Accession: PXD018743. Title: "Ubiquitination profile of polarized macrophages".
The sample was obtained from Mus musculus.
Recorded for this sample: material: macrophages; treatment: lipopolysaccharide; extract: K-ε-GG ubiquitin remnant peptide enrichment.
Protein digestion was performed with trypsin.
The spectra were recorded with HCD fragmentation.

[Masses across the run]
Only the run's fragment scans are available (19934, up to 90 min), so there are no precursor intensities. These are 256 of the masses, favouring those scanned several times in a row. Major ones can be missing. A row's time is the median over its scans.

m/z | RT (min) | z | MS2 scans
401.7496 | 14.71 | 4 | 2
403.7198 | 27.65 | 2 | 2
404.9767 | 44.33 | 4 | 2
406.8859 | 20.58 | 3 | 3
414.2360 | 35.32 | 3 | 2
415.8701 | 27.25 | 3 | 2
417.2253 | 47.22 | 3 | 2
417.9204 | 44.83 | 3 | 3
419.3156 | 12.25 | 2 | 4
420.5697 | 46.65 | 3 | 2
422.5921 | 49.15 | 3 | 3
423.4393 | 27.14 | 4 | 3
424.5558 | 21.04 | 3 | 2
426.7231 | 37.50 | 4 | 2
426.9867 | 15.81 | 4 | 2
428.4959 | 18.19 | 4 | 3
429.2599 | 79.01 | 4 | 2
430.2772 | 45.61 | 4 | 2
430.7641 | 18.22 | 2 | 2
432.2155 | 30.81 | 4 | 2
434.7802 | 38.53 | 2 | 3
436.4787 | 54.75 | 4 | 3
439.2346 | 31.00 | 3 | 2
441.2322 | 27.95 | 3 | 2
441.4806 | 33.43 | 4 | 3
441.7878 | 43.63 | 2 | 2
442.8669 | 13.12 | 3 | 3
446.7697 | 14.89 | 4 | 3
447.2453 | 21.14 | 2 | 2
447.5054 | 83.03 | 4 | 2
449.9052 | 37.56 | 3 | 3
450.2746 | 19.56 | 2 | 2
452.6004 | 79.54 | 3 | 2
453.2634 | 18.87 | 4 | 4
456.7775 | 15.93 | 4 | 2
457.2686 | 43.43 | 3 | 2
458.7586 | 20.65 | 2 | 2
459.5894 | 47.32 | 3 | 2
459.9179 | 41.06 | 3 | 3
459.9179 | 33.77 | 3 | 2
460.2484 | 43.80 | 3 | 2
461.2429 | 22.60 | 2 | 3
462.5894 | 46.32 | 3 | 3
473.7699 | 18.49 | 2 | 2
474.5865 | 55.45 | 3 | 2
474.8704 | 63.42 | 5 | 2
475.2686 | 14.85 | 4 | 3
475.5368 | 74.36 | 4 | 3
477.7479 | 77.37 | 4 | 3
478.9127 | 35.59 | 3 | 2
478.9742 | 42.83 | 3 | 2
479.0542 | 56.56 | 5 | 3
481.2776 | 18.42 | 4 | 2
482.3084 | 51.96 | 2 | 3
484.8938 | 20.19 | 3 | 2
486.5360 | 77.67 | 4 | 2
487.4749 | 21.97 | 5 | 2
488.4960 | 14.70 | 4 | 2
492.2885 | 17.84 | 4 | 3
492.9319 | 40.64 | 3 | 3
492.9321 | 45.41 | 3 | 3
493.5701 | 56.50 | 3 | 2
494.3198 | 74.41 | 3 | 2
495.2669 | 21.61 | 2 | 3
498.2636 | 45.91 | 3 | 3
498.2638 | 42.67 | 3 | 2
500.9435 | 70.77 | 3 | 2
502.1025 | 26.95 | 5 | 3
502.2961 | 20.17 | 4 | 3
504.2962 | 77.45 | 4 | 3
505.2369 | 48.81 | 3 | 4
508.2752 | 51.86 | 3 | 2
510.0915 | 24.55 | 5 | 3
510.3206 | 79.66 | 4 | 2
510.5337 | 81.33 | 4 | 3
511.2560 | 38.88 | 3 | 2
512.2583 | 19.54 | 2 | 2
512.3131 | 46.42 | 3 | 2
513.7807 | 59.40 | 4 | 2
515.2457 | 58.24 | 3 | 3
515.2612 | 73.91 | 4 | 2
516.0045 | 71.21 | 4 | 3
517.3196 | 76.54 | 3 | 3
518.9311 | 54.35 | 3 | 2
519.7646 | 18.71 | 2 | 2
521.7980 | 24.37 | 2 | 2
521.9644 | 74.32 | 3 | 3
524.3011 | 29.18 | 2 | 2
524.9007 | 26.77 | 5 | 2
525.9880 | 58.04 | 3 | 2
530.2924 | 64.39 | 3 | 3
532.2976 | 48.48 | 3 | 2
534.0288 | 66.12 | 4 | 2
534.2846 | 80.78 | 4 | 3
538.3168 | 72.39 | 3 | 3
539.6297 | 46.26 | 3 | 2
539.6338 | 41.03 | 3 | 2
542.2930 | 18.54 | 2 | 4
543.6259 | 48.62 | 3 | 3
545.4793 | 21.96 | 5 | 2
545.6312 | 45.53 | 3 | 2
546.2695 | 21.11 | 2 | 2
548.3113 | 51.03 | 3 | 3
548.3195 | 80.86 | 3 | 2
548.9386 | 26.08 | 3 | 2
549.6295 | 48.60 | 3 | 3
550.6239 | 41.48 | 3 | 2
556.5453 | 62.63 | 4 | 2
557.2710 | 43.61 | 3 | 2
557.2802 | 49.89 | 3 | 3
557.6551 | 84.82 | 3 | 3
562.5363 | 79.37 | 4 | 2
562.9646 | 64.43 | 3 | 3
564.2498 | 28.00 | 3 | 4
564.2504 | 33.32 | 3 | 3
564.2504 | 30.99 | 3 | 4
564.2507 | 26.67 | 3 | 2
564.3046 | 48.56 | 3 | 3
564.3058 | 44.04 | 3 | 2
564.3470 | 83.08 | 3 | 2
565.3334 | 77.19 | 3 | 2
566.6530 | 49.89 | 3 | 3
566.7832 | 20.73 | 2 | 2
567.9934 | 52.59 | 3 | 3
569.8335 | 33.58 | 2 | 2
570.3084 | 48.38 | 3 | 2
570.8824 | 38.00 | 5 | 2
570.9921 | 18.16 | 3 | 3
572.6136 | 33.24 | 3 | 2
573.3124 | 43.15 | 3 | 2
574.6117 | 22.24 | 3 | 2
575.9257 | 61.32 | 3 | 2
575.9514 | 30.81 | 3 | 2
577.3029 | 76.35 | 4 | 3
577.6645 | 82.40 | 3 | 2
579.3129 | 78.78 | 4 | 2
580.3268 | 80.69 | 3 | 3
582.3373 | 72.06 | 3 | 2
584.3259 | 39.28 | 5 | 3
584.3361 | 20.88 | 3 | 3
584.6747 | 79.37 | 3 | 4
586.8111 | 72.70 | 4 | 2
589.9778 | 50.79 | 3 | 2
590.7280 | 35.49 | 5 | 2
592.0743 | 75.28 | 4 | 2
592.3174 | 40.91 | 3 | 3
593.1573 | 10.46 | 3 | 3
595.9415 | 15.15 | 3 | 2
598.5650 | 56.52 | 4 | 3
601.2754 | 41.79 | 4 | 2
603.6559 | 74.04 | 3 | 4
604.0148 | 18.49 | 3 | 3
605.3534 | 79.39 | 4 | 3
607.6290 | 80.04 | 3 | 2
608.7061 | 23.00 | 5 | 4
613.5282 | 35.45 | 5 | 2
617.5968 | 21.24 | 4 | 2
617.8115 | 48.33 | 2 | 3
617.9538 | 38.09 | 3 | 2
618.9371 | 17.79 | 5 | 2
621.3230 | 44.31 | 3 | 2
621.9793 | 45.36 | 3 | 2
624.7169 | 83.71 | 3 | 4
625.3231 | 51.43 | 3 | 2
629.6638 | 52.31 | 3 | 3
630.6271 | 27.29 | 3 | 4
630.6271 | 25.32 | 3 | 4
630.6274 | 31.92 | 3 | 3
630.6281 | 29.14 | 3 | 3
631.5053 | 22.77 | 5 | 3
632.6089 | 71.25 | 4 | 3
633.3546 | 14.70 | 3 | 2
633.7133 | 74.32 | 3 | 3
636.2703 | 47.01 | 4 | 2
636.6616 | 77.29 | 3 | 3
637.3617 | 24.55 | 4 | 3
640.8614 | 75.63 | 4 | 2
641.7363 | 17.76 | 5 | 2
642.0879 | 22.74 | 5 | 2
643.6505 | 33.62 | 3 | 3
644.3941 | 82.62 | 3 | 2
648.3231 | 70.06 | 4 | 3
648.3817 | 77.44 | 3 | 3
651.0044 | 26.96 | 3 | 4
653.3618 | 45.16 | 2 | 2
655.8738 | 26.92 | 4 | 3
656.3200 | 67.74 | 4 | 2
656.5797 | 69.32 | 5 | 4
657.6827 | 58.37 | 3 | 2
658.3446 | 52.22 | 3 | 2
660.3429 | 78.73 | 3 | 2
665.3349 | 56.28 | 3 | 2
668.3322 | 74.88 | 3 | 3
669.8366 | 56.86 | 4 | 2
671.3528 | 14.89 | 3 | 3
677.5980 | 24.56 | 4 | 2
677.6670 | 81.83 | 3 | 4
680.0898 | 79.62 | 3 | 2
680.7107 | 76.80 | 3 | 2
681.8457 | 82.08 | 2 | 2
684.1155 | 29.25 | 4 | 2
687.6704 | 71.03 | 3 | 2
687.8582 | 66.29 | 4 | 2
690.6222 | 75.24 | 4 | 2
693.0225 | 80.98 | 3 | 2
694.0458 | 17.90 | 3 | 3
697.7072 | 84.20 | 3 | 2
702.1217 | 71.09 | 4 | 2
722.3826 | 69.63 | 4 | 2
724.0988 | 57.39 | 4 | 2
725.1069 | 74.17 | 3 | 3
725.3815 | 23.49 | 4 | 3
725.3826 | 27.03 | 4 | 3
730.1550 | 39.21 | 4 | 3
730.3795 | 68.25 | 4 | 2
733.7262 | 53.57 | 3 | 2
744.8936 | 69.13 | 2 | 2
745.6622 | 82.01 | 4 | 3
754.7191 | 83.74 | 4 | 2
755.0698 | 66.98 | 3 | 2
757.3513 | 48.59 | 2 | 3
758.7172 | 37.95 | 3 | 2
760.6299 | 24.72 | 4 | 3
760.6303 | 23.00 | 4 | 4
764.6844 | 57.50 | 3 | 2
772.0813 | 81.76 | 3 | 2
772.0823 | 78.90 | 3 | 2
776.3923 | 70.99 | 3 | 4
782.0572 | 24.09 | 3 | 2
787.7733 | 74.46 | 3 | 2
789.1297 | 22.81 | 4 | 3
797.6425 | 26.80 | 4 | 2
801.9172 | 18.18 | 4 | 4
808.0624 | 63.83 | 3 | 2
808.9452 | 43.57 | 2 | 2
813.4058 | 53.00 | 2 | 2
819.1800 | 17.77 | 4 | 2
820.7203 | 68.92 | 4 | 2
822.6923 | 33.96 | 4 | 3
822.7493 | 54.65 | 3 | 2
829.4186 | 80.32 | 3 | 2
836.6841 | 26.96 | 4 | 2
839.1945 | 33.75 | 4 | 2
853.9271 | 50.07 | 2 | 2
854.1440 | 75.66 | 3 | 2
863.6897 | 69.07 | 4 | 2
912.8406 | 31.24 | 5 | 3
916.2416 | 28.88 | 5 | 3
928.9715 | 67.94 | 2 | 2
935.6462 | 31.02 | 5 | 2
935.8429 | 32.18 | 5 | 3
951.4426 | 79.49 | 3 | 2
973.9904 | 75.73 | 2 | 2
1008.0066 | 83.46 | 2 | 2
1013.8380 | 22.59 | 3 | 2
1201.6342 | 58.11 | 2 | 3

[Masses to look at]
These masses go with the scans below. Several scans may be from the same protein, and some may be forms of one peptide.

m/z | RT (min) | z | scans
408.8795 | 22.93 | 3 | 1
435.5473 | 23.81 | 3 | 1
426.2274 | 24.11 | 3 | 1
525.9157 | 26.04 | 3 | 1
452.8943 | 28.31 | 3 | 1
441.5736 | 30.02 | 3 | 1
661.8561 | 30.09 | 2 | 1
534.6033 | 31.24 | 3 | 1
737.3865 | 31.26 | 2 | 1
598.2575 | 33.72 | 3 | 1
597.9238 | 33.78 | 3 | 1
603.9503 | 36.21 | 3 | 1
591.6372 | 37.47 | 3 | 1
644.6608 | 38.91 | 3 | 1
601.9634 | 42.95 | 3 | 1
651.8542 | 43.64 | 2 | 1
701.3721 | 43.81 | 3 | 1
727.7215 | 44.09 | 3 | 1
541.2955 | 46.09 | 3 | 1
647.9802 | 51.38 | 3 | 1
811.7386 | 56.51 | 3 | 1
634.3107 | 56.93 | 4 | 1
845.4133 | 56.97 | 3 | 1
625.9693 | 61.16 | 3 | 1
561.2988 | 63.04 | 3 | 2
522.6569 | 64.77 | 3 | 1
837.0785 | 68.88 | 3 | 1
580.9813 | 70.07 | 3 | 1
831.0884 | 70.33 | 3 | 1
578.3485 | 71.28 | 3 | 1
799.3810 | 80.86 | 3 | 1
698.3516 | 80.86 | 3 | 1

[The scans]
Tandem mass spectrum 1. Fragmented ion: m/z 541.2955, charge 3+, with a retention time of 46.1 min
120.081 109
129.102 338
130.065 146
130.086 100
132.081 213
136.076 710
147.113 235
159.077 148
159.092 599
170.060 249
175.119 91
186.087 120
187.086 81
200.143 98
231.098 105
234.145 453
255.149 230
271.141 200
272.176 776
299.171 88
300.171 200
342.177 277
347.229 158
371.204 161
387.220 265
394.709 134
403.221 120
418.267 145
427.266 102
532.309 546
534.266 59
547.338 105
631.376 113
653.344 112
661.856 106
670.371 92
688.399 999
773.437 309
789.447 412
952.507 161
Ranking:
#1 WIK[+114.0429]QYTGVNAISK 99%
Protein: Actin-related protein 3 (Actr3, Q99JY9)
Peak annotations: y1 (147.113); y2 (234.145); y3 (347.229); y4 (418.267); y5 (532.309); y6 (631.376); y7 (688.399); y8 (789.447); y9 (952.507); y11 2+ (661.856); b2 (300.171); b4 (670.371); y1-H2O (129.102); y1-NH3 (130.086); b4-NH3 (653.344); a2 (272.176); int TG (159.077); int NA (186.087); int GVN (271.141); int NAI (299.171); int GVNA (342.177); int K[+114.0429]Q (371.204); int K[+114.0429]QY (534.266); Y immonium (136.076); W immonium (159.092)

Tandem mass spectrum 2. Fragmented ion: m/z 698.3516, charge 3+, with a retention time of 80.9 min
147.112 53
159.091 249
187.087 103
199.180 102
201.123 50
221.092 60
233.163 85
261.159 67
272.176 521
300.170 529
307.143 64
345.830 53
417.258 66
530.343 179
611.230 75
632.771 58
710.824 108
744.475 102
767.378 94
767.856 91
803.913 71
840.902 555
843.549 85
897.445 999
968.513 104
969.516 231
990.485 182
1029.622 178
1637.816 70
Ranking:
#1 IWLFIRPPWSVSGSC[+57.0215]C[+57.0215]K 99%
Protein: Cyclin-F (Ccnf, P51944)
Peak annotations: y1 (147.112); y2 (307.143); y5 (611.230); y11 2+ (632.771); y12 2+ (710.824); y14 2+ (840.902); y15 2+ (897.445); y16 2+ (990.485); b2 (300.170); a2 (272.176); int LF-CO (233.163); int LF (261.159); int FIR (417.258); int LFIR (530.343); W immonium (159.091)

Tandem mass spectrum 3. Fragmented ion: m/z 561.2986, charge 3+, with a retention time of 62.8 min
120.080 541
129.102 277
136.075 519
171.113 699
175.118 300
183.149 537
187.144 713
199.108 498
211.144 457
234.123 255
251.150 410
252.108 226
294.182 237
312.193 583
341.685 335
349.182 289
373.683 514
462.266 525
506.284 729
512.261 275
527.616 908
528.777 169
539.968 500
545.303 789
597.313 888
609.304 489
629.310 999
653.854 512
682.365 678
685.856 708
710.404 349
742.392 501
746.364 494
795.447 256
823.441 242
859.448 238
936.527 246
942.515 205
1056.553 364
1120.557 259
Ranking:
#1 TPLLHNFLHM[+15.9949]LSSR 99%
Protein: Activating molecule in BECN1-regulated autophagy protein 1 (Ambra1, A2AH22)
Peak annotations: y1 (175.118); y3 (349.182); y4 (462.266); y5 (609.304); y6 (746.364); y6 2+ (373.683); y7 (859.448); y9 (1120.557); y10 2+ (629.310); y11 2+ (685.856); y12 2+ (742.392); y13 3+ (527.616); b2 (199.108); b3 (312.193); b7 (823.441); b8 (936.527); y5-CH4SO (545.303); y6-CH4SO (682.365); y6-CH4SO 2+ (341.685); y8-CH4SO (942.515); y10-CH4SO 2+ (597.313); y11-CH4SO 2+ (653.854); b3-H2O (294.182); b9-NH3 (1056.553); b9-NH3 2+ (528.777); a2 (171.113); a7 (795.447); parent-CH4SO 3+ (539.968); int PL-CO (183.149); int PL (211.144); int LH (251.150); int HN (252.108); int LHNF (512.261); F immonium (120.080)

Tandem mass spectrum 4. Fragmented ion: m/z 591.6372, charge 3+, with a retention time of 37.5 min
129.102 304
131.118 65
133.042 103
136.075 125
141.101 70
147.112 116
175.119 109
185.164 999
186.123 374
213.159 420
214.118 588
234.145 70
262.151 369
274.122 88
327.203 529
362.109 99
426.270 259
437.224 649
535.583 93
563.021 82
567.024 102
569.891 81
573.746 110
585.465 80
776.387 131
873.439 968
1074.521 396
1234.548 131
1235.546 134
Ranking:
#1 LVNVIC[+57.0215]SNPGDQK[+114.0429]SK 99%
Protein: Toll-like receptor 8 (Tlr8, P58682)
Peak annotations: y1 (147.112); y2 (234.145); y6 (776.387); y7 (873.439); y7 2+ (437.224); y9 (1074.521); y10 (1234.548); b2 (213.159); b3 (327.203); b4 (426.270); y1-H2O (129.102); a2 (185.164); int VN-CO (186.123); int VN (214.118); int IC[+57.0215] (274.122); int C[+57.0215]SN (362.109); C(cam) immonium (133.042); y10 iso1 (1235.546)

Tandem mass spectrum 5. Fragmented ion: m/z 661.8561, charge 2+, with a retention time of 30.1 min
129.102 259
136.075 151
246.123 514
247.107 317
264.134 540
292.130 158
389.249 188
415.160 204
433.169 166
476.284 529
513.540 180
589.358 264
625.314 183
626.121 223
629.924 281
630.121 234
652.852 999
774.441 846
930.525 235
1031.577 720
Ranking:
#1 QYTGVNAISK[+114.0429]K 98%
Protein: Actin-related protein 3 (Actr3, Q99JY9)
Peak annotations: y2 (389.249); y3 (476.284); y4 (589.358); y6 (774.441); y8 (930.525); y9 (1031.577); b2 (292.130); y1-H2O (129.102); b4-NH3 (433.169); a2 (264.134); parent-H2O 2+ (652.852); Y immonium (136.075)

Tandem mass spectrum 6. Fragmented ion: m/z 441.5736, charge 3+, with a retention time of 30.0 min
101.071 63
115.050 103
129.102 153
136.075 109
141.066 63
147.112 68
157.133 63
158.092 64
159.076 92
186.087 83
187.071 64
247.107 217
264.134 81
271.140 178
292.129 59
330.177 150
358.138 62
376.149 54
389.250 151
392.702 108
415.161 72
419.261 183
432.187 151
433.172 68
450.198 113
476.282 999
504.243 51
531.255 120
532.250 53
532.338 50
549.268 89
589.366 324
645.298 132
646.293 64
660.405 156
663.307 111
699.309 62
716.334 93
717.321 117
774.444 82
The same neutral mass as scan 5, at another charge and at about the same time. Recurring here: that scan's b2, y2, y3, y4 and y6.
Ranking:
#1 QYTGVNAISK[+114.0429]K 99%
Protein: Actin-related protein 3 (Actr3, Q99JY9)
Peak annotations: y1 (147.112); y2 (389.250); y3 (476.282); y4 (589.366); y5 (660.405); y6 (774.444); b2 (292.129); b4 (450.198); b5 (549.268); b6 (663.307); y1-H2O (129.102); b3-NH3 (376.149); b4-H2O (432.187); b4-NH3 (433.172); b5-H2O (531.255); b6-H2O (645.298); b7-H2O (716.334); b7-NH3 (717.321); a1 (101.071); a2 (264.134); int TG-H2O (141.066); int NA-CO (158.092); int TG (159.076); int NA (186.087); int GVN (271.140); int SK[+114.0429] (330.177); Y immonium (136.075)

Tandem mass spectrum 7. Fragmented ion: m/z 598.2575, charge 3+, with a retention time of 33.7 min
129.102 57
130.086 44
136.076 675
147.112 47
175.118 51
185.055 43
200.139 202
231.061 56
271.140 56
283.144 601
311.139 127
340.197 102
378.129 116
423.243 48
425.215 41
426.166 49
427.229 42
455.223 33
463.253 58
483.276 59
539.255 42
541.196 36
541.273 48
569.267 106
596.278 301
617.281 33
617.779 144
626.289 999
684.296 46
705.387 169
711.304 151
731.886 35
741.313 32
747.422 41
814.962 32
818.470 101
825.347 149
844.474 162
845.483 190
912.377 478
Ranking:
#1 FYDDPK[+114.0429]SNDGNSYR selected as M+1 99%
Protein: NADH dehydrogenase [ubiquinone] 1 alpha subcomplex subunit 10, mitochondrial (Ndufa10, Q99LC3)
Peak annotations: y1 (175.118); y3 (425.215); y4 (539.255); y5 (596.278); y6 (711.304); y7 (825.347); y8 (912.377); y10 2+ (626.289); y12 2+ (741.313); b2 (311.139); b3 (426.166); b4 (541.196); y10-H2O 2+ (617.281); y10-NH3 2+ (617.779); a2 (283.144); int DD (231.061); int PK[+114.0429] (340.197); int PK[+114.0429]S (427.229); int DPK[+114.0429] (455.223); int PK[+114.0429]SN (541.273); Y immonium (136.076)

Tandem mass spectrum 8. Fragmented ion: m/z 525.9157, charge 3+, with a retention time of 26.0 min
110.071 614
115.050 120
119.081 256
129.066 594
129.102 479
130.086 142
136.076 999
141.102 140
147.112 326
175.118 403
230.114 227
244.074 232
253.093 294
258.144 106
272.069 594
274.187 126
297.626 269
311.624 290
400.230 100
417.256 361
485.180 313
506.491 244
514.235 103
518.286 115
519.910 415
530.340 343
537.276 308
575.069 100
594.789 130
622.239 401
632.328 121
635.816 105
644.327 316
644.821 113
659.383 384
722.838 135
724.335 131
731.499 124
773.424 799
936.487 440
Ranking:
#1 QC[+57.0215]VDHYNEIK[+114.0429]R 99%
Protein: NADH dehydrogenase [ubiquinone] 1 alpha subcomplex subunit 10, mitochondrial (Ndufa10, Q99LC3)
Peak annotations: y1 (175.118); y2 (417.256); y3 (530.340); y4 (659.383); y5 (773.424); y6 (936.487); y7 2+ (537.276); y8 2+ (594.789); y9 2+ (644.327); y10 2+ (724.335); y2-NH3 (400.230); y9-NH3 2+ (635.816); b2-NH3 (272.069); b4-H2O (485.180); b5-H2O (622.239); b5-H2O 2+ (311.624); parent-H2O 3+ (519.910); int DH (253.093); H immonium (110.071); Y immonium (136.076)

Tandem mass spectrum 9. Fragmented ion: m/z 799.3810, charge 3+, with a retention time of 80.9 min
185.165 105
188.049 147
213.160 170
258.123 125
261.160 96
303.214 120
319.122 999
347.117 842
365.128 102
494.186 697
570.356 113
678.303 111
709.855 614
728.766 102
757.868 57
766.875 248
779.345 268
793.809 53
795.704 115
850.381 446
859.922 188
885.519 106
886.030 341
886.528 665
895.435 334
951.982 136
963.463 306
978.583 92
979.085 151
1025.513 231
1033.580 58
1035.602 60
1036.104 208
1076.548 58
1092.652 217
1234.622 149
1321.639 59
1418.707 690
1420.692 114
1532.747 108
Ranking:
#1 C[+57.0215]WFLAWNPSGTLLASC[+57.0215]GGDRK 99%
Protein: Probable cytosolic iron-sulfur protein assembly protein CIAO1 (Ciao1, Q99KN2)
Peak annotations: y2 (303.214); y7 (779.345); y8 (850.381); y9 (963.463); y10 (1076.548); y12 (1234.622); y13 (1321.639); y14 (1418.707); y14 2+ (709.855); y15 (1532.747); y15 2+ (766.875); y16 2+ (859.922); y17 2+ (895.435); y18 2+ (951.982); y19 2+ (1025.513); b2 (347.117); b3 (494.186); b5 (678.303); y15-H2O 2+ (757.868); a2 (319.122); int AW (258.123); int FL (261.160)

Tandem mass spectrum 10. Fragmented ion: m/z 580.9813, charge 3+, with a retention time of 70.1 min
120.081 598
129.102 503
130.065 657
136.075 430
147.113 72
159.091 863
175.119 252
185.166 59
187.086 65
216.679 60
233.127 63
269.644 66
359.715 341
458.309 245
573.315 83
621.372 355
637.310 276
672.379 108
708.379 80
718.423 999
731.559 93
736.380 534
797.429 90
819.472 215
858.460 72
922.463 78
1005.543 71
Ranking: unknown

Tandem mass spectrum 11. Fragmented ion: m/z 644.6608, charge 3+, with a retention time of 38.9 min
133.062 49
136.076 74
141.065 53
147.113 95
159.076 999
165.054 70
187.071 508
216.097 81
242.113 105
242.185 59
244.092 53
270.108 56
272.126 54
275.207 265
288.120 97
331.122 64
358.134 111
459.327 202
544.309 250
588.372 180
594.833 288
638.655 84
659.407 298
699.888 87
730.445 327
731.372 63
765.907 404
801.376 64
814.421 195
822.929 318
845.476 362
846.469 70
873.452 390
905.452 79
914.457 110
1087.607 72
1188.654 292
Ranking:
#1 DATNDQVTK[+114.0429]DAAEAIKK 99%
Protein: Isocitrate dehydrogenase [NADP] cytoplasmic (Idh1, O88844)
Peak annotations: y1 (147.113); y2 (275.207); y4 (459.327); y5 (588.372); y6 (659.407); y7 (730.445); y8 (845.476); y9 (1087.607); y9 2+ (544.309); y10 (1188.654); y10 2+ (594.833); y13 2+ (765.907); y14 2+ (822.929); y15 2+ (873.452); b2 (187.071); b3 (288.120); y12-NH3 2+ (699.888); y14-NH3 2+ (814.421); b3-H2O (270.108); a2 (159.076); parent-H2O 3+ (638.655); int TN (216.097); int IK (242.185); int DQ (244.092); int AAE (272.126); int TND (331.122); int NDQ (358.134)

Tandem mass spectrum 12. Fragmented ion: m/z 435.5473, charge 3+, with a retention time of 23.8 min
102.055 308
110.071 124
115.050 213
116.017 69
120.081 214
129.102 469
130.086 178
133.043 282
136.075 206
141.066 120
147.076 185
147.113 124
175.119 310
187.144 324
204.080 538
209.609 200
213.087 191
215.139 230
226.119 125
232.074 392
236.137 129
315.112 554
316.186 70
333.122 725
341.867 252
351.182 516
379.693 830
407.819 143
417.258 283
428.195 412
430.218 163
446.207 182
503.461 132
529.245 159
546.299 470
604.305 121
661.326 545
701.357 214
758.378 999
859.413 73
Ranking:
#1 C[+57.0215]ATITPDEK[+114.0429]R 99%
Protein: Isocitrate dehydrogenase [NADP] cytoplasmic (Idh1, O88844)
Peak annotations: y1 (175.119); y2 (417.258); y3 (546.299); y4 (661.326); y5 (758.378); y5 2+ (379.693); y6 2+ (430.218); b2 (232.074); b3 (333.122); b4 (446.207); b3-H2O (315.112); b4-H2O (428.195); b5-H2O (529.245); a1 (133.043); a2 (204.080); int TI-CO (187.144); int PD (213.087); int TI (215.139); int TIT (316.186); E immonium (102.055)

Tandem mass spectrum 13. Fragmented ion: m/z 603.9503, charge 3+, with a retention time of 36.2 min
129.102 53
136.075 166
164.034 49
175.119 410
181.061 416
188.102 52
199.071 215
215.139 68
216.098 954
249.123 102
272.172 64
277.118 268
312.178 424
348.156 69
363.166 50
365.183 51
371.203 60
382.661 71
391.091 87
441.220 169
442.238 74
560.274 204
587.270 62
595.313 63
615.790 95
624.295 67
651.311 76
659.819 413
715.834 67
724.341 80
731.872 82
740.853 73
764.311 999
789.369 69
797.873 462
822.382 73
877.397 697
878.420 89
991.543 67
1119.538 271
Ranking:
#1 SQFEAQK[+114.0429]IC[+57.0215]YEHR 99%
Protein: Isocitrate dehydrogenase [NADP] cytoplasmic (Idh1, O88844)
Peak annotations: y1 (175.119); y2 (312.178); y3 (441.220); y5 (764.311); y5 2+ (382.661); y6 (877.397); y7 (1119.538); y7 2+ (560.274); y8 2+ (624.295); y9 2+ (659.819); y10 2+ (724.341); y11 2+ (797.873); b2 (216.098); b3 (363.166); y8-NH3 2+ (615.790); y9-NH3 2+ (651.311); y10-NH3 2+ (715.834); b2-NH3 (199.071); a2 (188.102); int FE-CO (249.123); int FE (277.118); int FEA (348.156); int QK[+114.0429] (371.203); int AQK[+114.0429] (442.238); Y immonium (136.075)

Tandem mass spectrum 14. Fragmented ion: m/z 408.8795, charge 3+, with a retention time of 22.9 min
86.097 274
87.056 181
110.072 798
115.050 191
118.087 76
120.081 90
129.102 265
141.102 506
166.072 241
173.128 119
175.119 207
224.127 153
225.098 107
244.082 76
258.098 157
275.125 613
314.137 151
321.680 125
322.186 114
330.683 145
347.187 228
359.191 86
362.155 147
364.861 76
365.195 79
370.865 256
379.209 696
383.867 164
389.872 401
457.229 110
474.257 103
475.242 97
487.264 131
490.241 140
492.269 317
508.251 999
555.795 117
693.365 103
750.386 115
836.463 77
Ranking:
#1 HHSLK[+114.0429]EGFR 99%
Protein: Guanine nucleotide exchange factor VAV3 (Vav3, Q9R0C8)
Peak annotations: y1 (175.119); y2 (322.186); y3 (379.209); y4 (508.251); y5 (750.386); b2 (275.125); b3 (362.155); b4 (475.242); b5 2+ (359.191); y4-H2O (490.241); b4-H2O (457.229); int HS (225.098); L/I immonium (86.097); H immonium (110.072); F immonium (120.081)

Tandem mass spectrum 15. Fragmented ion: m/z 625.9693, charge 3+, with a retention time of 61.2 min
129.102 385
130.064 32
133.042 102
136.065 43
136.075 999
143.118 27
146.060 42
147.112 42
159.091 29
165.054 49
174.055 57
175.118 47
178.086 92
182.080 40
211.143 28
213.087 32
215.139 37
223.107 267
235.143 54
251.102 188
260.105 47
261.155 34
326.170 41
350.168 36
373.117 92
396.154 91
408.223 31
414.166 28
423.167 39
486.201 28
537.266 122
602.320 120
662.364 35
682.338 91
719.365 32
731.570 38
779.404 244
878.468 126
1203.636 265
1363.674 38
Ranking:
#1 YSYVC[+57.0215]PDLVK[+114.0429]EFNK 99%
Protein: Actin-related protein 3 (Actr3, Q99JY9)
Peak annotations: y1 (147.112); y2 (261.155); y3 (408.223); y4 (537.266); y5 (779.404); y6 (878.468); y9 (1203.636); y9 2+ (602.320); y10 (1363.674); y10 2+ (682.338); b2 (251.102); b3 (414.166); y1-H2O (129.102); b3-H2O (396.154); a2 (223.107); int PD (213.087); int VC[+57.0215] (260.105); int PDL (326.170); int SYV (350.168); int C[+57.0215]PD (373.117); int YVC[+57.0215] (423.167); int C[+57.0215]PDL (486.201); C(cam) immonium (133.042); Y immonium (136.075)

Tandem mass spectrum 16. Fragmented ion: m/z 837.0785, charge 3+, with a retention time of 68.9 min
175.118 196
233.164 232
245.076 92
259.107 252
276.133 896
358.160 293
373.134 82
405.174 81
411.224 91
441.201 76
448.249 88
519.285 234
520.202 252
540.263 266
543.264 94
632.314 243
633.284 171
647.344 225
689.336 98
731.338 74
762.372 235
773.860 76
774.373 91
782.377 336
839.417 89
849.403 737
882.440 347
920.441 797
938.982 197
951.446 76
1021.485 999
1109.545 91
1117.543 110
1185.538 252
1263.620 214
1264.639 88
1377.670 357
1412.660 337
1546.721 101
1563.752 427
Ranking:
#1 FQEDIISIWNK[+114.0429]TASDQATTAR 99%
Protein: Eukaryotic translation initiation factor 4E type 2 (Eif4e2, Q8BMB3)
Peak annotations: y1 (175.118); y4 (448.249); y5 (519.285); y6 (647.344); y7 (762.372); y8 (849.403); y9 (920.441); y10 (1021.485); y11 (1263.620); y11 2+ (632.314); y12 (1377.670); y12 2+ (689.336); y13 (1563.752); y13 2+ (782.377); y15 2+ (882.440); y16 2+ (938.982); y19 2+ (1117.543); b2 (276.133); b3 (405.174); b4 (520.202); b5 (633.284); y13-NH3 (1546.721); y13-NH3 2+ (773.860); b2-NH3 (259.107); int ED (245.076); int EDI (358.160); int QED (373.134); int WNK[+114.0429] (543.264)

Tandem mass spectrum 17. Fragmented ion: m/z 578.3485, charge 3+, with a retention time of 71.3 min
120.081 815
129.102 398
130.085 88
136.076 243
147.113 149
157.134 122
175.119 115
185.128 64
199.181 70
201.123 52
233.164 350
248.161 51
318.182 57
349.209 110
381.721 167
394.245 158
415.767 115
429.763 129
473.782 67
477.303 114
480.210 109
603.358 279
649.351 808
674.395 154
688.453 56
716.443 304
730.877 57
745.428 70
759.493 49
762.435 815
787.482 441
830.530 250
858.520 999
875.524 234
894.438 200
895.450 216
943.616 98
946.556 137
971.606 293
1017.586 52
Ranking:
#1 LRYGLLAAILGDKTTK 99%
Protein: NADH dehydrogenase [ubiquinone] 1 alpha subcomplex subunit 10, mitochondrial (Ndufa10, Q99LC3)
Peak annotations: y1 (147.113); y2 (248.161); y3 (349.209); y4 (477.303); y6 (649.351); y7 (762.435); y7 2+ (381.721); y8 (875.524); y9 (946.556); y9 2+ (473.782); y10 (1017.586); b5 (603.358); b6 (716.443); b7 (787.482); b7 2+ (394.245); b8 (858.520); b8 2+ (429.763); b9 (971.606); y1-H2O (129.102); y1-NH3 (130.085); a6 (688.453); a7 (759.493); a8 (830.530); int LA-CO (157.134); int LA (185.128); Y immonium (136.076)

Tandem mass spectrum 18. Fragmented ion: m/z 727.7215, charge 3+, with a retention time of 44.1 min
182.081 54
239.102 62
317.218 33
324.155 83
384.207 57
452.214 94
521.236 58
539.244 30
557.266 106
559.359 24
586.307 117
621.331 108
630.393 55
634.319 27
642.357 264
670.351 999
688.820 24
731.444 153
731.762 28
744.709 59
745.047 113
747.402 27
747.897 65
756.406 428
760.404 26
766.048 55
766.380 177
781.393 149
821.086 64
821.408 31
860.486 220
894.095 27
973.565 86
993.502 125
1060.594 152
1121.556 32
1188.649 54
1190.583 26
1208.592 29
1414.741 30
Ranking:
#1 DREVGIPPEQSLETAK[+114.0429]AVK 98%
Protein: Actin-related protein 3 (Actr3, Q99JY9)
Peak annotations: y3 (317.218); y4 (559.359); y5 (630.393); y6 (731.444); y7 (860.486); y8 (973.565); y9 (1060.594); y10 (1188.649); y12 (1414.741); y13 2+ (756.406); b5 (557.266); b6 (670.351); b7 2+ (384.207); b9 (993.502); b10 (1121.556); b11 (1208.592); y13-H2O 2+ (747.402); y13-NH3 2+ (747.897); b11-H2O (1190.583); a6 (642.357); int PPE (324.155); int PPEQ (452.214); int PPEQS (539.244)

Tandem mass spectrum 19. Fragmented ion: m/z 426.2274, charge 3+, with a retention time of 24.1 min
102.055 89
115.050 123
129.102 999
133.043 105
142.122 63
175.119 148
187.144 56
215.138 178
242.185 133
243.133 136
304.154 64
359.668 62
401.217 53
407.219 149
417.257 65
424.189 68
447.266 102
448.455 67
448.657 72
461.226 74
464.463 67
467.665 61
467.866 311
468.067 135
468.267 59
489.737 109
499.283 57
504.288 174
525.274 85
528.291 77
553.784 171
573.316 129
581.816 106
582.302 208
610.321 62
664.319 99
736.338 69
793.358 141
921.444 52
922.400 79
Ranking:
#1 LKLEEC[+57.0215]SK[+114.0429]R 99%
Protein: Guanine nucleotide exchange factor VAV3 (Vav3, Q9R0C8)
Peak annotations: y1 (175.119); y2 (417.257); y3 (504.288); y4 (664.319); y5 (793.358); y6 (922.400); y8 2+ (582.302); b2 (242.185); E immonium (102.055); C(cam) immonium (133.043)

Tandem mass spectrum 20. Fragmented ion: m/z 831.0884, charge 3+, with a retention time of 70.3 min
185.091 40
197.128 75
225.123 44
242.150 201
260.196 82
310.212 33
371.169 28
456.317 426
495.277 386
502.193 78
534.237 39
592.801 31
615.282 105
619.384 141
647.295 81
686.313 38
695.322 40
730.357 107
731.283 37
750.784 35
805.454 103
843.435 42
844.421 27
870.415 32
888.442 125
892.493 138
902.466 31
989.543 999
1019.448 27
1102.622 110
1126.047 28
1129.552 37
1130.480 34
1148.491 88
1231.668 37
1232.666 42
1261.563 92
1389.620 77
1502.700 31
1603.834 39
Ranking:
#1 IQSK[+114.0429]TDTPSGMELPSWYPVIK 99%
Protein: Ski-like protein (Skil, Q60665)
Peak annotations: y2 (260.196); y4 (456.317); y5 (619.384); y6 (805.454); y7 (892.493); y8 (989.543); y8 2+ (495.277); y9 (1102.622); y10 (1231.668); y14 (1603.834); b2 (242.150); b7 (888.442); b10 (1129.552); b12 (1389.620); b12 2+ (695.322); b13 (1502.700); y15-NH3 2+ (844.421); b2-NH3 (225.123); b7-H2O (870.415); b12-H2O 2+ (686.313); int PS (185.091); int PV (197.128); int PVI (310.212); int PSW (371.169); int PSGME (502.193); int PSWY (534.237); int PSGMEL (615.282); int PSWYPV (730.357); y10 iso1 (1232.666)

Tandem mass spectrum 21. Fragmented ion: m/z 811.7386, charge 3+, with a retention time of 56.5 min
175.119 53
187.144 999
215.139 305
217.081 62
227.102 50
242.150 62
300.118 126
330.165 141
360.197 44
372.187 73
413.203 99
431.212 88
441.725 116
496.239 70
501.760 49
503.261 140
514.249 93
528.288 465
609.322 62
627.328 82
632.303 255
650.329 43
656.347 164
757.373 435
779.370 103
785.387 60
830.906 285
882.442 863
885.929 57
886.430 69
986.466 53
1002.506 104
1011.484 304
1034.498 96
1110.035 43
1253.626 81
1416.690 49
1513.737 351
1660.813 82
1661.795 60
Ranking:
#1 TLDTTLQFPYK[+114.0429]EPEQPAGQR 99%
Protein: Guanine nucleotide exchange factor VAV3 (Vav3, Q9R0C8)
Peak annotations: y1 (175.119); y3 (360.197); y5 (528.288); y6 (656.347); y7 (785.387); y8 (882.442); y8 2+ (441.725); y9 (1011.484); y10 (1253.626); y11 (1416.690); y12 (1513.737); y12 2+ (757.373); y13 (1660.813); y13 2+ (830.906); y18 2+ (1110.035); b2 (215.139); b3 (330.165); b4 (431.212); y14-H2O 2+ (885.929); y14-NH3 2+ (886.430); b4-H2O (413.203); b5-H2O (514.249); a2 (187.144); int DT (217.081); int EP (227.102); int LQ (242.150); int K[+114.0429]E (372.187); int PYK[+114.0429] (503.261); int PYK[+114.0429]E (632.303); int FPYK[+114.0429] (650.329)

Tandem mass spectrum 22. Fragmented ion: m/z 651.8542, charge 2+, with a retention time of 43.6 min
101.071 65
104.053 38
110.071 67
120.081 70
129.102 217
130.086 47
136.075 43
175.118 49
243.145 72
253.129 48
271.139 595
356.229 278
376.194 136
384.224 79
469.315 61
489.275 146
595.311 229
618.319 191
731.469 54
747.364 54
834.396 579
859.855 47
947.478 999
Ranking:
#1 LK[+114.0429]LSEELSGGR 99%
Protein: Actin-related protein 3 (Actr3, Q99JY9)
Peak annotations: y1 (175.118); y4 (376.194); y5 (489.275); y6 (618.319); y7 (747.364); y8 (834.396); y9 (947.478); y10 2+ (595.311); b2 (356.229); b3 (469.315)

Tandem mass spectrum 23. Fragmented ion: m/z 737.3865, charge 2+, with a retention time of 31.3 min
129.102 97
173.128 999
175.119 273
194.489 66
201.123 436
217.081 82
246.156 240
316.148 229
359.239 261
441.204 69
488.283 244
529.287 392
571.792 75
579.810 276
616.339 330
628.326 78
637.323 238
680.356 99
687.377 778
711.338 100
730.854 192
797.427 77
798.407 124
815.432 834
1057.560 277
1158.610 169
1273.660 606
Ranking:
#1 TVDTK[+114.0429]QAQELAR 99%
Protein: GTPase KRas (Kras, P32883)
Peak annotations: y1 (175.119); y2 (246.156); y3 (359.239); y4 (488.283); y5 (616.339); y6 (687.377); y7 (815.432); y8 (1057.560); y8 2+ (529.287); y9 (1158.610); y9 2+ (579.810); y10 (1273.660); y10 2+ (637.323); b2 (201.123); b3 (316.148); y7-H2O (797.427); y7-NH3 (798.407); y10-H2O 2+ (628.326); a2 (173.128); int DT (217.081)

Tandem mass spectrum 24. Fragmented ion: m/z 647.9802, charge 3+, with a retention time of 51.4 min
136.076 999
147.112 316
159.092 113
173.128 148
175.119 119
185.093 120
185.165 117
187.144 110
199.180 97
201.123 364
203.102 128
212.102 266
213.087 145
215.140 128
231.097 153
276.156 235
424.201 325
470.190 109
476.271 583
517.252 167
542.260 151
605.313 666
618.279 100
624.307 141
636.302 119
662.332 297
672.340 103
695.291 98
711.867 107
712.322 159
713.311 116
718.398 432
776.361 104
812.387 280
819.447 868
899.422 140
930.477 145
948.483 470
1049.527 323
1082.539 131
Ranking:
#1 QTEEK[+114.0429]YTETLESIEK 99%
Protein: Guanine nucleotide exchange factor VAV3 (Vav3, Q9R0C8)
Peak annotations: y1 (147.112); y2 (276.156); y4 (476.271); y5 (605.313); y6 (718.398); y7 (819.447); y8 (948.483); y9 (1049.527); y8-H2O (930.477); b2-H2O (212.102); b2-NH3 (213.087); b4-H2O (470.190); b5-H2O (712.322); b5-NH3 (713.311); int SI-CO (173.128); int TL-CO (187.144); int SI (201.123); int TE-CO (203.102); int TL (215.140); int TE (231.097); int EK[+114.0429]YT (636.302); Y immonium (136.076)

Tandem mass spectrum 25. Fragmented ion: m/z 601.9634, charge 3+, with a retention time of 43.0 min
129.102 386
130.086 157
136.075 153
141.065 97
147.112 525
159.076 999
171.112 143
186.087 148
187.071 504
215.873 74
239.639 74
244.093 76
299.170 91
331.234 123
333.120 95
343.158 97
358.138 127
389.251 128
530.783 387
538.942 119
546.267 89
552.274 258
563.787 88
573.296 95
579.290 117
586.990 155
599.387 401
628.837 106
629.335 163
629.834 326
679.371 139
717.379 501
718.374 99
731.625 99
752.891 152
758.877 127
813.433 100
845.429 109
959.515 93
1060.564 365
Compared with scan 11, the neutral mass is about 128.09 Da lighter. Shared peaks include scan 11's b2 and y1. Shifted by that mass, divided by the ion's charge: scan 11's y4 to 331.234 (y3 here), y8 to 717.379 (y7 here), y9 to 959.515 (y8 here), y10 to 1060.564 (y9 here), y10 2+ to 530.783 (y9 2+ here).
Ranking:
#1 DATNDQVTK[+114.0429]DAAEAIK 90%
Protein: Isocitrate dehydrogenase [NADP] cytoplasmic (Idh1, O88844)
Peak annotations: y1 (147.112); y3 (331.234); y7 (717.379); y8 (959.515); y9 (1060.564); y9 2+ (530.783); y13 2+ (758.877); b2 (187.071); y1-H2O (129.102); y1-NH3 (130.086); a2 (159.076); int DQ (244.093); int DQV (343.158); int NDQ (358.138)

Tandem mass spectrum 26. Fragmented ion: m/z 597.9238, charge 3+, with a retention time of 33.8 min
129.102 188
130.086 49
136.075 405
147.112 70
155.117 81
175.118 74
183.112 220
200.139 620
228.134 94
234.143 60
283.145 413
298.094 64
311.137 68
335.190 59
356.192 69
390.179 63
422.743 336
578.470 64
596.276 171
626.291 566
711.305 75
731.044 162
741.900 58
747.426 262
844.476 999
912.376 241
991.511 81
Ranking:
#1 FYDDPK[+114.0429]SNDGNSYR 90%
Protein: NADH dehydrogenase [ubiquinone] 1 alpha subcomplex subunit 10, mitochondrial (Ndufa10, Q99LC3)
Peak annotations: y1 (175.118); y5 (596.276); y6 (711.305); y8 (912.376); y10 2+ (626.291); b2 (311.137); a2 (283.145); Y immonium (136.075)

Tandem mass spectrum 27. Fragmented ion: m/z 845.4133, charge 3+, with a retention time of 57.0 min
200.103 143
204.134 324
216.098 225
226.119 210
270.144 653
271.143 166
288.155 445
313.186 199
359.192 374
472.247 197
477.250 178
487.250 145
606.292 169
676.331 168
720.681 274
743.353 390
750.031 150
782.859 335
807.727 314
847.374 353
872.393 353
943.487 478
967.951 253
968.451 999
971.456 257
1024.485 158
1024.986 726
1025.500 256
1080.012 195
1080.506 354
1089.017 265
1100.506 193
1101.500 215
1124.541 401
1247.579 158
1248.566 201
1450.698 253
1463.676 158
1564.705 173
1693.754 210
Ranking:
#1 SSLAQLK[+114.0429]ETGSAFEVEHEC[+57.0215]LGK 99%
Protein: Ski-like protein (Skil, Q60665)
Peak annotations: y2 (204.134); y4 (477.250); y5 (606.292); y6 (743.353); y7 (872.393); y8 (971.456); y9 (1100.506); y10 (1247.579); y16 2+ (967.951); y17 2+ (1024.485); b3 (288.155); b4 (359.192); b5 (487.250); y18-NH3 2+ (1080.012); b3-H2O (270.144); int GSA (216.098); int LAQ (313.186); y18-NH3 2+ iso1 (1080.506); y9 iso1 (1101.500)

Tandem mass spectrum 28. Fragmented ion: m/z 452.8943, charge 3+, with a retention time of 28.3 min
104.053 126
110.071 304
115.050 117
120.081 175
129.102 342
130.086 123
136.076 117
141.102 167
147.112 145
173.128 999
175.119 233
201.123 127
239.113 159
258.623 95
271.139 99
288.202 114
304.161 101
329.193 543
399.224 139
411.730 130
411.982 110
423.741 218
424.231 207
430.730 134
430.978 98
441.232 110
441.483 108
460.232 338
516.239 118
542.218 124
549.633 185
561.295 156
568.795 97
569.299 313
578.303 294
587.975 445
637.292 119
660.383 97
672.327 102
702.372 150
Ranking:
#1 THTDSIK[+114.0429]MPGR 99%
Protein: Eukaryotic translation initiation factor 4E type 2 (Eif4e2, Q8BMB3)
Peak annotations: y1 (175.119); y3 (329.193); y4 (460.232); y5 (702.372); b2 (239.113); b5 (542.218); b6-H2O (637.292); M immonium (104.053); H immonium (110.071)

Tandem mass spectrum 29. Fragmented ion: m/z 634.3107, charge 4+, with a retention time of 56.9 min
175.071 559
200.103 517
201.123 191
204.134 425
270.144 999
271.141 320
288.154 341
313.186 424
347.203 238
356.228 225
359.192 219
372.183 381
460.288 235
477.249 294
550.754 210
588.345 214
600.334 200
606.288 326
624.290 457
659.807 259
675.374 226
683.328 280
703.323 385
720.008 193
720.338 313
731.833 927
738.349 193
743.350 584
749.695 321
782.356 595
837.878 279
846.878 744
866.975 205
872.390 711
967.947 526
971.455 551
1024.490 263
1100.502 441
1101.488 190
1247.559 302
The same neutral mass as scan 27, in a different charge state and at about the same time. The peaks in common include that scan's y5, y6, y7, y8, y9, y10, y16 2+ and y17 2+.
Ranking:
#1 SSLAQLK[+114.0429]ETGSAFEVEHEC[+57.0215]LGK 99%
Protein: Ski-like protein (Skil, Q60665)
Peak annotations: y2 (204.134); y4 (477.249); y5 (606.288); y6 (743.350); y7 (872.390); y8 (971.455); y9 (1100.502); y9 2+ (550.754); y10 (1247.559); y10 2+ (624.290); y11 2+ (659.807); y12 2+ (703.323); y13 2+ (731.833); y14 2+ (782.356); y15 2+ (846.878); y16 2+ (967.947); y17 2+ (1024.490); y17 3+ (683.328); y19 3+ (749.695); b2 (175.071); b3 (288.154); b4 (359.192); b6 (600.334); y15-H2O 2+ (837.878); b3-H2O (270.144); int AQ (200.103); int SL (201.123); int LAQ (313.186); int LK[+114.0429] (356.228)

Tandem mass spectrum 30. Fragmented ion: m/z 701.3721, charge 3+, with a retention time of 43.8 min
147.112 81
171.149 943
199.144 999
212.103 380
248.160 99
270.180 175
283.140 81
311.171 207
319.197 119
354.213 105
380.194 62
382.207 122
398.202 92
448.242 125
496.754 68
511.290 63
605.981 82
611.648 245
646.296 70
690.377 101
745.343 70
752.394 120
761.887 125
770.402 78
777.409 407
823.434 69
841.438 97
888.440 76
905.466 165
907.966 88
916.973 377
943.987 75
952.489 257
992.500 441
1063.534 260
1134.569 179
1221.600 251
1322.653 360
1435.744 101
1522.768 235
Ranking:
#1 VVAPNVSLTSAASQSK[+114.0429]EATK 99%
Protein: Ski-like protein (Skil, Q60665)
Peak annotations: y1 (147.112); y2 (248.160); y3 (319.197); y4 (448.242); y5 (690.377); y6 (777.409); y7 (905.466); y8 (992.500); y8 2+ (496.754); y9 (1063.534); y10 (1134.569); y11 (1221.600); y12 (1322.653); y13 (1435.744); y14 (1522.768); y14 2+ (761.887); y17 2+ (916.973); y17 3+ (611.648); y18 2+ (952.489); b2 (199.144); b3 (270.180); y7-NH3 (888.440); y17-H2O 2+ (907.966); a2 (171.149); int PN (212.103); int APN (283.140); int PNV (311.171); int VAPN (382.207); int PNVS (398.202); int PNVSL (511.290)

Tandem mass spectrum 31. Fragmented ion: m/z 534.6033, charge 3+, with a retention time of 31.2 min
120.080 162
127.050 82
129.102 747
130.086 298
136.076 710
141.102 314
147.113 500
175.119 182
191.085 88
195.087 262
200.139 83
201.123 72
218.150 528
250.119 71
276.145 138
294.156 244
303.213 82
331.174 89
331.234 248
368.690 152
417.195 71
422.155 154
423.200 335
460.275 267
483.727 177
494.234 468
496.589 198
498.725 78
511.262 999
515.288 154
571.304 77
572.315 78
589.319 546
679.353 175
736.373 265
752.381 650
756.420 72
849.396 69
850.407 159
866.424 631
Ranking:
#1 HGVEAK[+114.0429]NYEEIAK 99%
Protein: Transmembrane emp24 domain-containing protein 10 (Tmed10, Q9D1D4)
Peak annotations: y1 (147.113); y2 (218.150); y3 (331.234); y4 (460.275); y5 (589.319); y6 (752.381); y7 (866.424); b2 (195.087); b3 (294.156); b4 (423.200); b5 (494.234); b6 (736.373); b6 2+ (368.690); y1-H2O (129.102); y1-NH3 (130.086); y2-H2O (200.139); y2-NH3 (201.123); y5-H2O (571.304); y7-NH3 (849.396); b3-H2O (276.145); b7-NH3 2+ (417.195); b8-NH3 2+ (498.725); int YEE (422.155); Y immonium (136.076)

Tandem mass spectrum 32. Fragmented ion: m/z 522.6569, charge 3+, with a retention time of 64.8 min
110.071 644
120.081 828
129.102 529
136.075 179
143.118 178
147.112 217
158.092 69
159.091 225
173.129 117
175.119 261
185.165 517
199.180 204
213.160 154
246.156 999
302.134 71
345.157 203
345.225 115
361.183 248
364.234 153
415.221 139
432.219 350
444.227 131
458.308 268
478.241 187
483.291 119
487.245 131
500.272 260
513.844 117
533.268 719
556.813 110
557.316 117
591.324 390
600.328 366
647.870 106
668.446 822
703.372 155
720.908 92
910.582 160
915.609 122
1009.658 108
Ranking:
#1 LVTGWVK[+114.0429]PIIIGR 99%
Protein: Isocitrate dehydrogenase [NADP] cytoplasmic (Idh1, O88844)
Peak annotations: y1 (175.119); y3 (345.225); y4 (458.308); y6 (668.446); y7 (910.582); y8 (1009.658); b2 (213.160); y1-NH3 (158.092); a2 (185.165); int TGW (345.157); int VTGW (444.227); W immonium (159.091)
Probably mixed in: ILHVDNHIGISIAGLTADAR, 4+, precursor 522.29. Ions: y2 (246.156); y3 (361.183); b3 (364.234); y4 (432.219); y5 (533.268); y7 (703.372)

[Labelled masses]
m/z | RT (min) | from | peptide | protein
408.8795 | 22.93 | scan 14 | HHSLK[+114.0429]EGFR | Vav3
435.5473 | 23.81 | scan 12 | C[+57.0215]ATITPDEK[+114.0429]R | Idh1
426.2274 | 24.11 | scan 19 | LKLEEC[+57.0215]SK[+114.0429]R | Vav3
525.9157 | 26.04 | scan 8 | QC[+57.0215]VDHYNEIK[+114.0429]R | Ndufa10
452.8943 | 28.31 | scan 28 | THTDSIK[+114.0429]MPGR | Eif4e2
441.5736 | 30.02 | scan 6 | QYTGVNAISK[+114.0429]K | Actr3
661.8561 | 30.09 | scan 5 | QYTGVNAISK[+114.0429]K | Actr3
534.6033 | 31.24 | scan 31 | HGVEAK[+114.0429]NYEEIAK | Tmed10
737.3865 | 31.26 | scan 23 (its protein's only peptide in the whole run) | TVDTK[+114.0429]QAQELAR | Kras (rests on one peptide)
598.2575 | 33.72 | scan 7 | FYDDPK[+114.0429]SNDGNSYR selected as M+1 | Ndufa10
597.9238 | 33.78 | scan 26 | FYDDPK[+114.0429]SNDGNSYR | Ndufa10
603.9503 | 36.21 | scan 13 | SQFEAQK[+114.0429]IC[+57.0215]YEHR | Idh1
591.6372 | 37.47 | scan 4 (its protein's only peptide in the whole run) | LVNVIC[+57.0215]SNPGDQK[+114.0429]SK | Tlr8 (rests on one peptide)
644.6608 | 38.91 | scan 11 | DATNDQVTK[+114.0429]DAAEAIKK | Idh1
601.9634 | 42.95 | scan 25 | DATNDQVTK[+114.0429]DAAEAIK | Idh1
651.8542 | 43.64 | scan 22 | LK[+114.0429]LSEELSGGR | Actr3
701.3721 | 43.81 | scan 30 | VVAPNVSLTSAASQSK[+114.0429]EATK | Skil
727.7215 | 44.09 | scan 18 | DREVGIPPEQSLETAK[+114.0429]AVK | Actr3
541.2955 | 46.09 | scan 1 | WIK[+114.0429]QYTGVNAISK | Actr3
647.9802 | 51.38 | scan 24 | QTEEK[+114.0429]YTETLESIEK | Vav3
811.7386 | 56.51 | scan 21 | TLDTTLQFPYK[+114.0429]EPEQPAGQR | Vav3
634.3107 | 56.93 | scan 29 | SSLAQLK[+114.0429]ETGSAFEVEHEC[+57.0215]LGK | Skil
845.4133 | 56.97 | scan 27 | SSLAQLK[+114.0429]ETGSAFEVEHEC[+57.0215]LGK | Skil
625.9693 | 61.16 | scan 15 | YSYVC[+57.0215]PDLVK[+114.0429]EFNK | Actr3
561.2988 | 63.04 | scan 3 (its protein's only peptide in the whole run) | TPLLHNFLHM[+15.9949]LSSR | Ambra1 (rests on one peptide)
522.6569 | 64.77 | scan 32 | LVTGWVK[+114.0429]PIIIGR | Idh1
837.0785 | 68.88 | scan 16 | FQEDIISIWNK[+114.0429]TASDQATTAR | Eif4e2
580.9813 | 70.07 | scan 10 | unlabelled | -
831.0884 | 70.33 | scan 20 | IQSK[+114.0429]TDTPSGMELPSWYPVIK | Skil
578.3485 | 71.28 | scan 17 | LRYGLLAAILGDKTTK | Ndufa10
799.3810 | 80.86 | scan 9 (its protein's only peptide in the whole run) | C[+57.0215]WFLAWNPSGTLLASC[+57.0215]GGDRK | Ciao1 (rests on one peptide)
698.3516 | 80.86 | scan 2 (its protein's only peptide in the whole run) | IWLFIRPPWSVSGSC[+57.0215]C[+57.0215]K | Ccnf (rests on one peptide)

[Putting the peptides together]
- Scans 1, 5, 6, 15, 18 and 22: 5 peptides of Actin-related protein 3 (Actr3, Q99JY9). These scans cover residues 210-228, 231-244, 252-265 and 347-357 of its 418 residues.
- Scans 7, 8, 17 and 26: 3 peptides of NADH dehydrogenase [ubiquinone] 1 alpha subcomplex subunit 10, mitochondrial (Ndufa10, Q99LC3). These scans cover residues 36-51, 117-130 and 182-192 of its 355 residues.
- Scans 11, 12, 13, 25 and 32: 5 peptides of Isocitrate dehydrogenase [NADP] cytoplasmic (Idh1, O88844). These scans cover residues 50-66, 73-82, 120-132 and 237-249 of its 414 residues.
- Scans 14, 19, 21 and 24: 4 peptides of Guanine nucleotide exchange factor VAV3 (Vav3, Q9R0C8). These scans cover residues 202-216, 304-312 and 748-776 of its 847 residues.
- Scans 16 and 28: 2 peptides of Eukaryotic translation initiation factor 4E type 2 (Eif4e2, Q8BMB3). These scans cover residues 175-195 and 216-226 of its 245 residues.
- Scans 20, 27, 29 and 30: 3 peptides of Ski-like protein (Skil, Q60665). These scans cover residues 247-268, 360-380 and 405-424 of its 675 residues.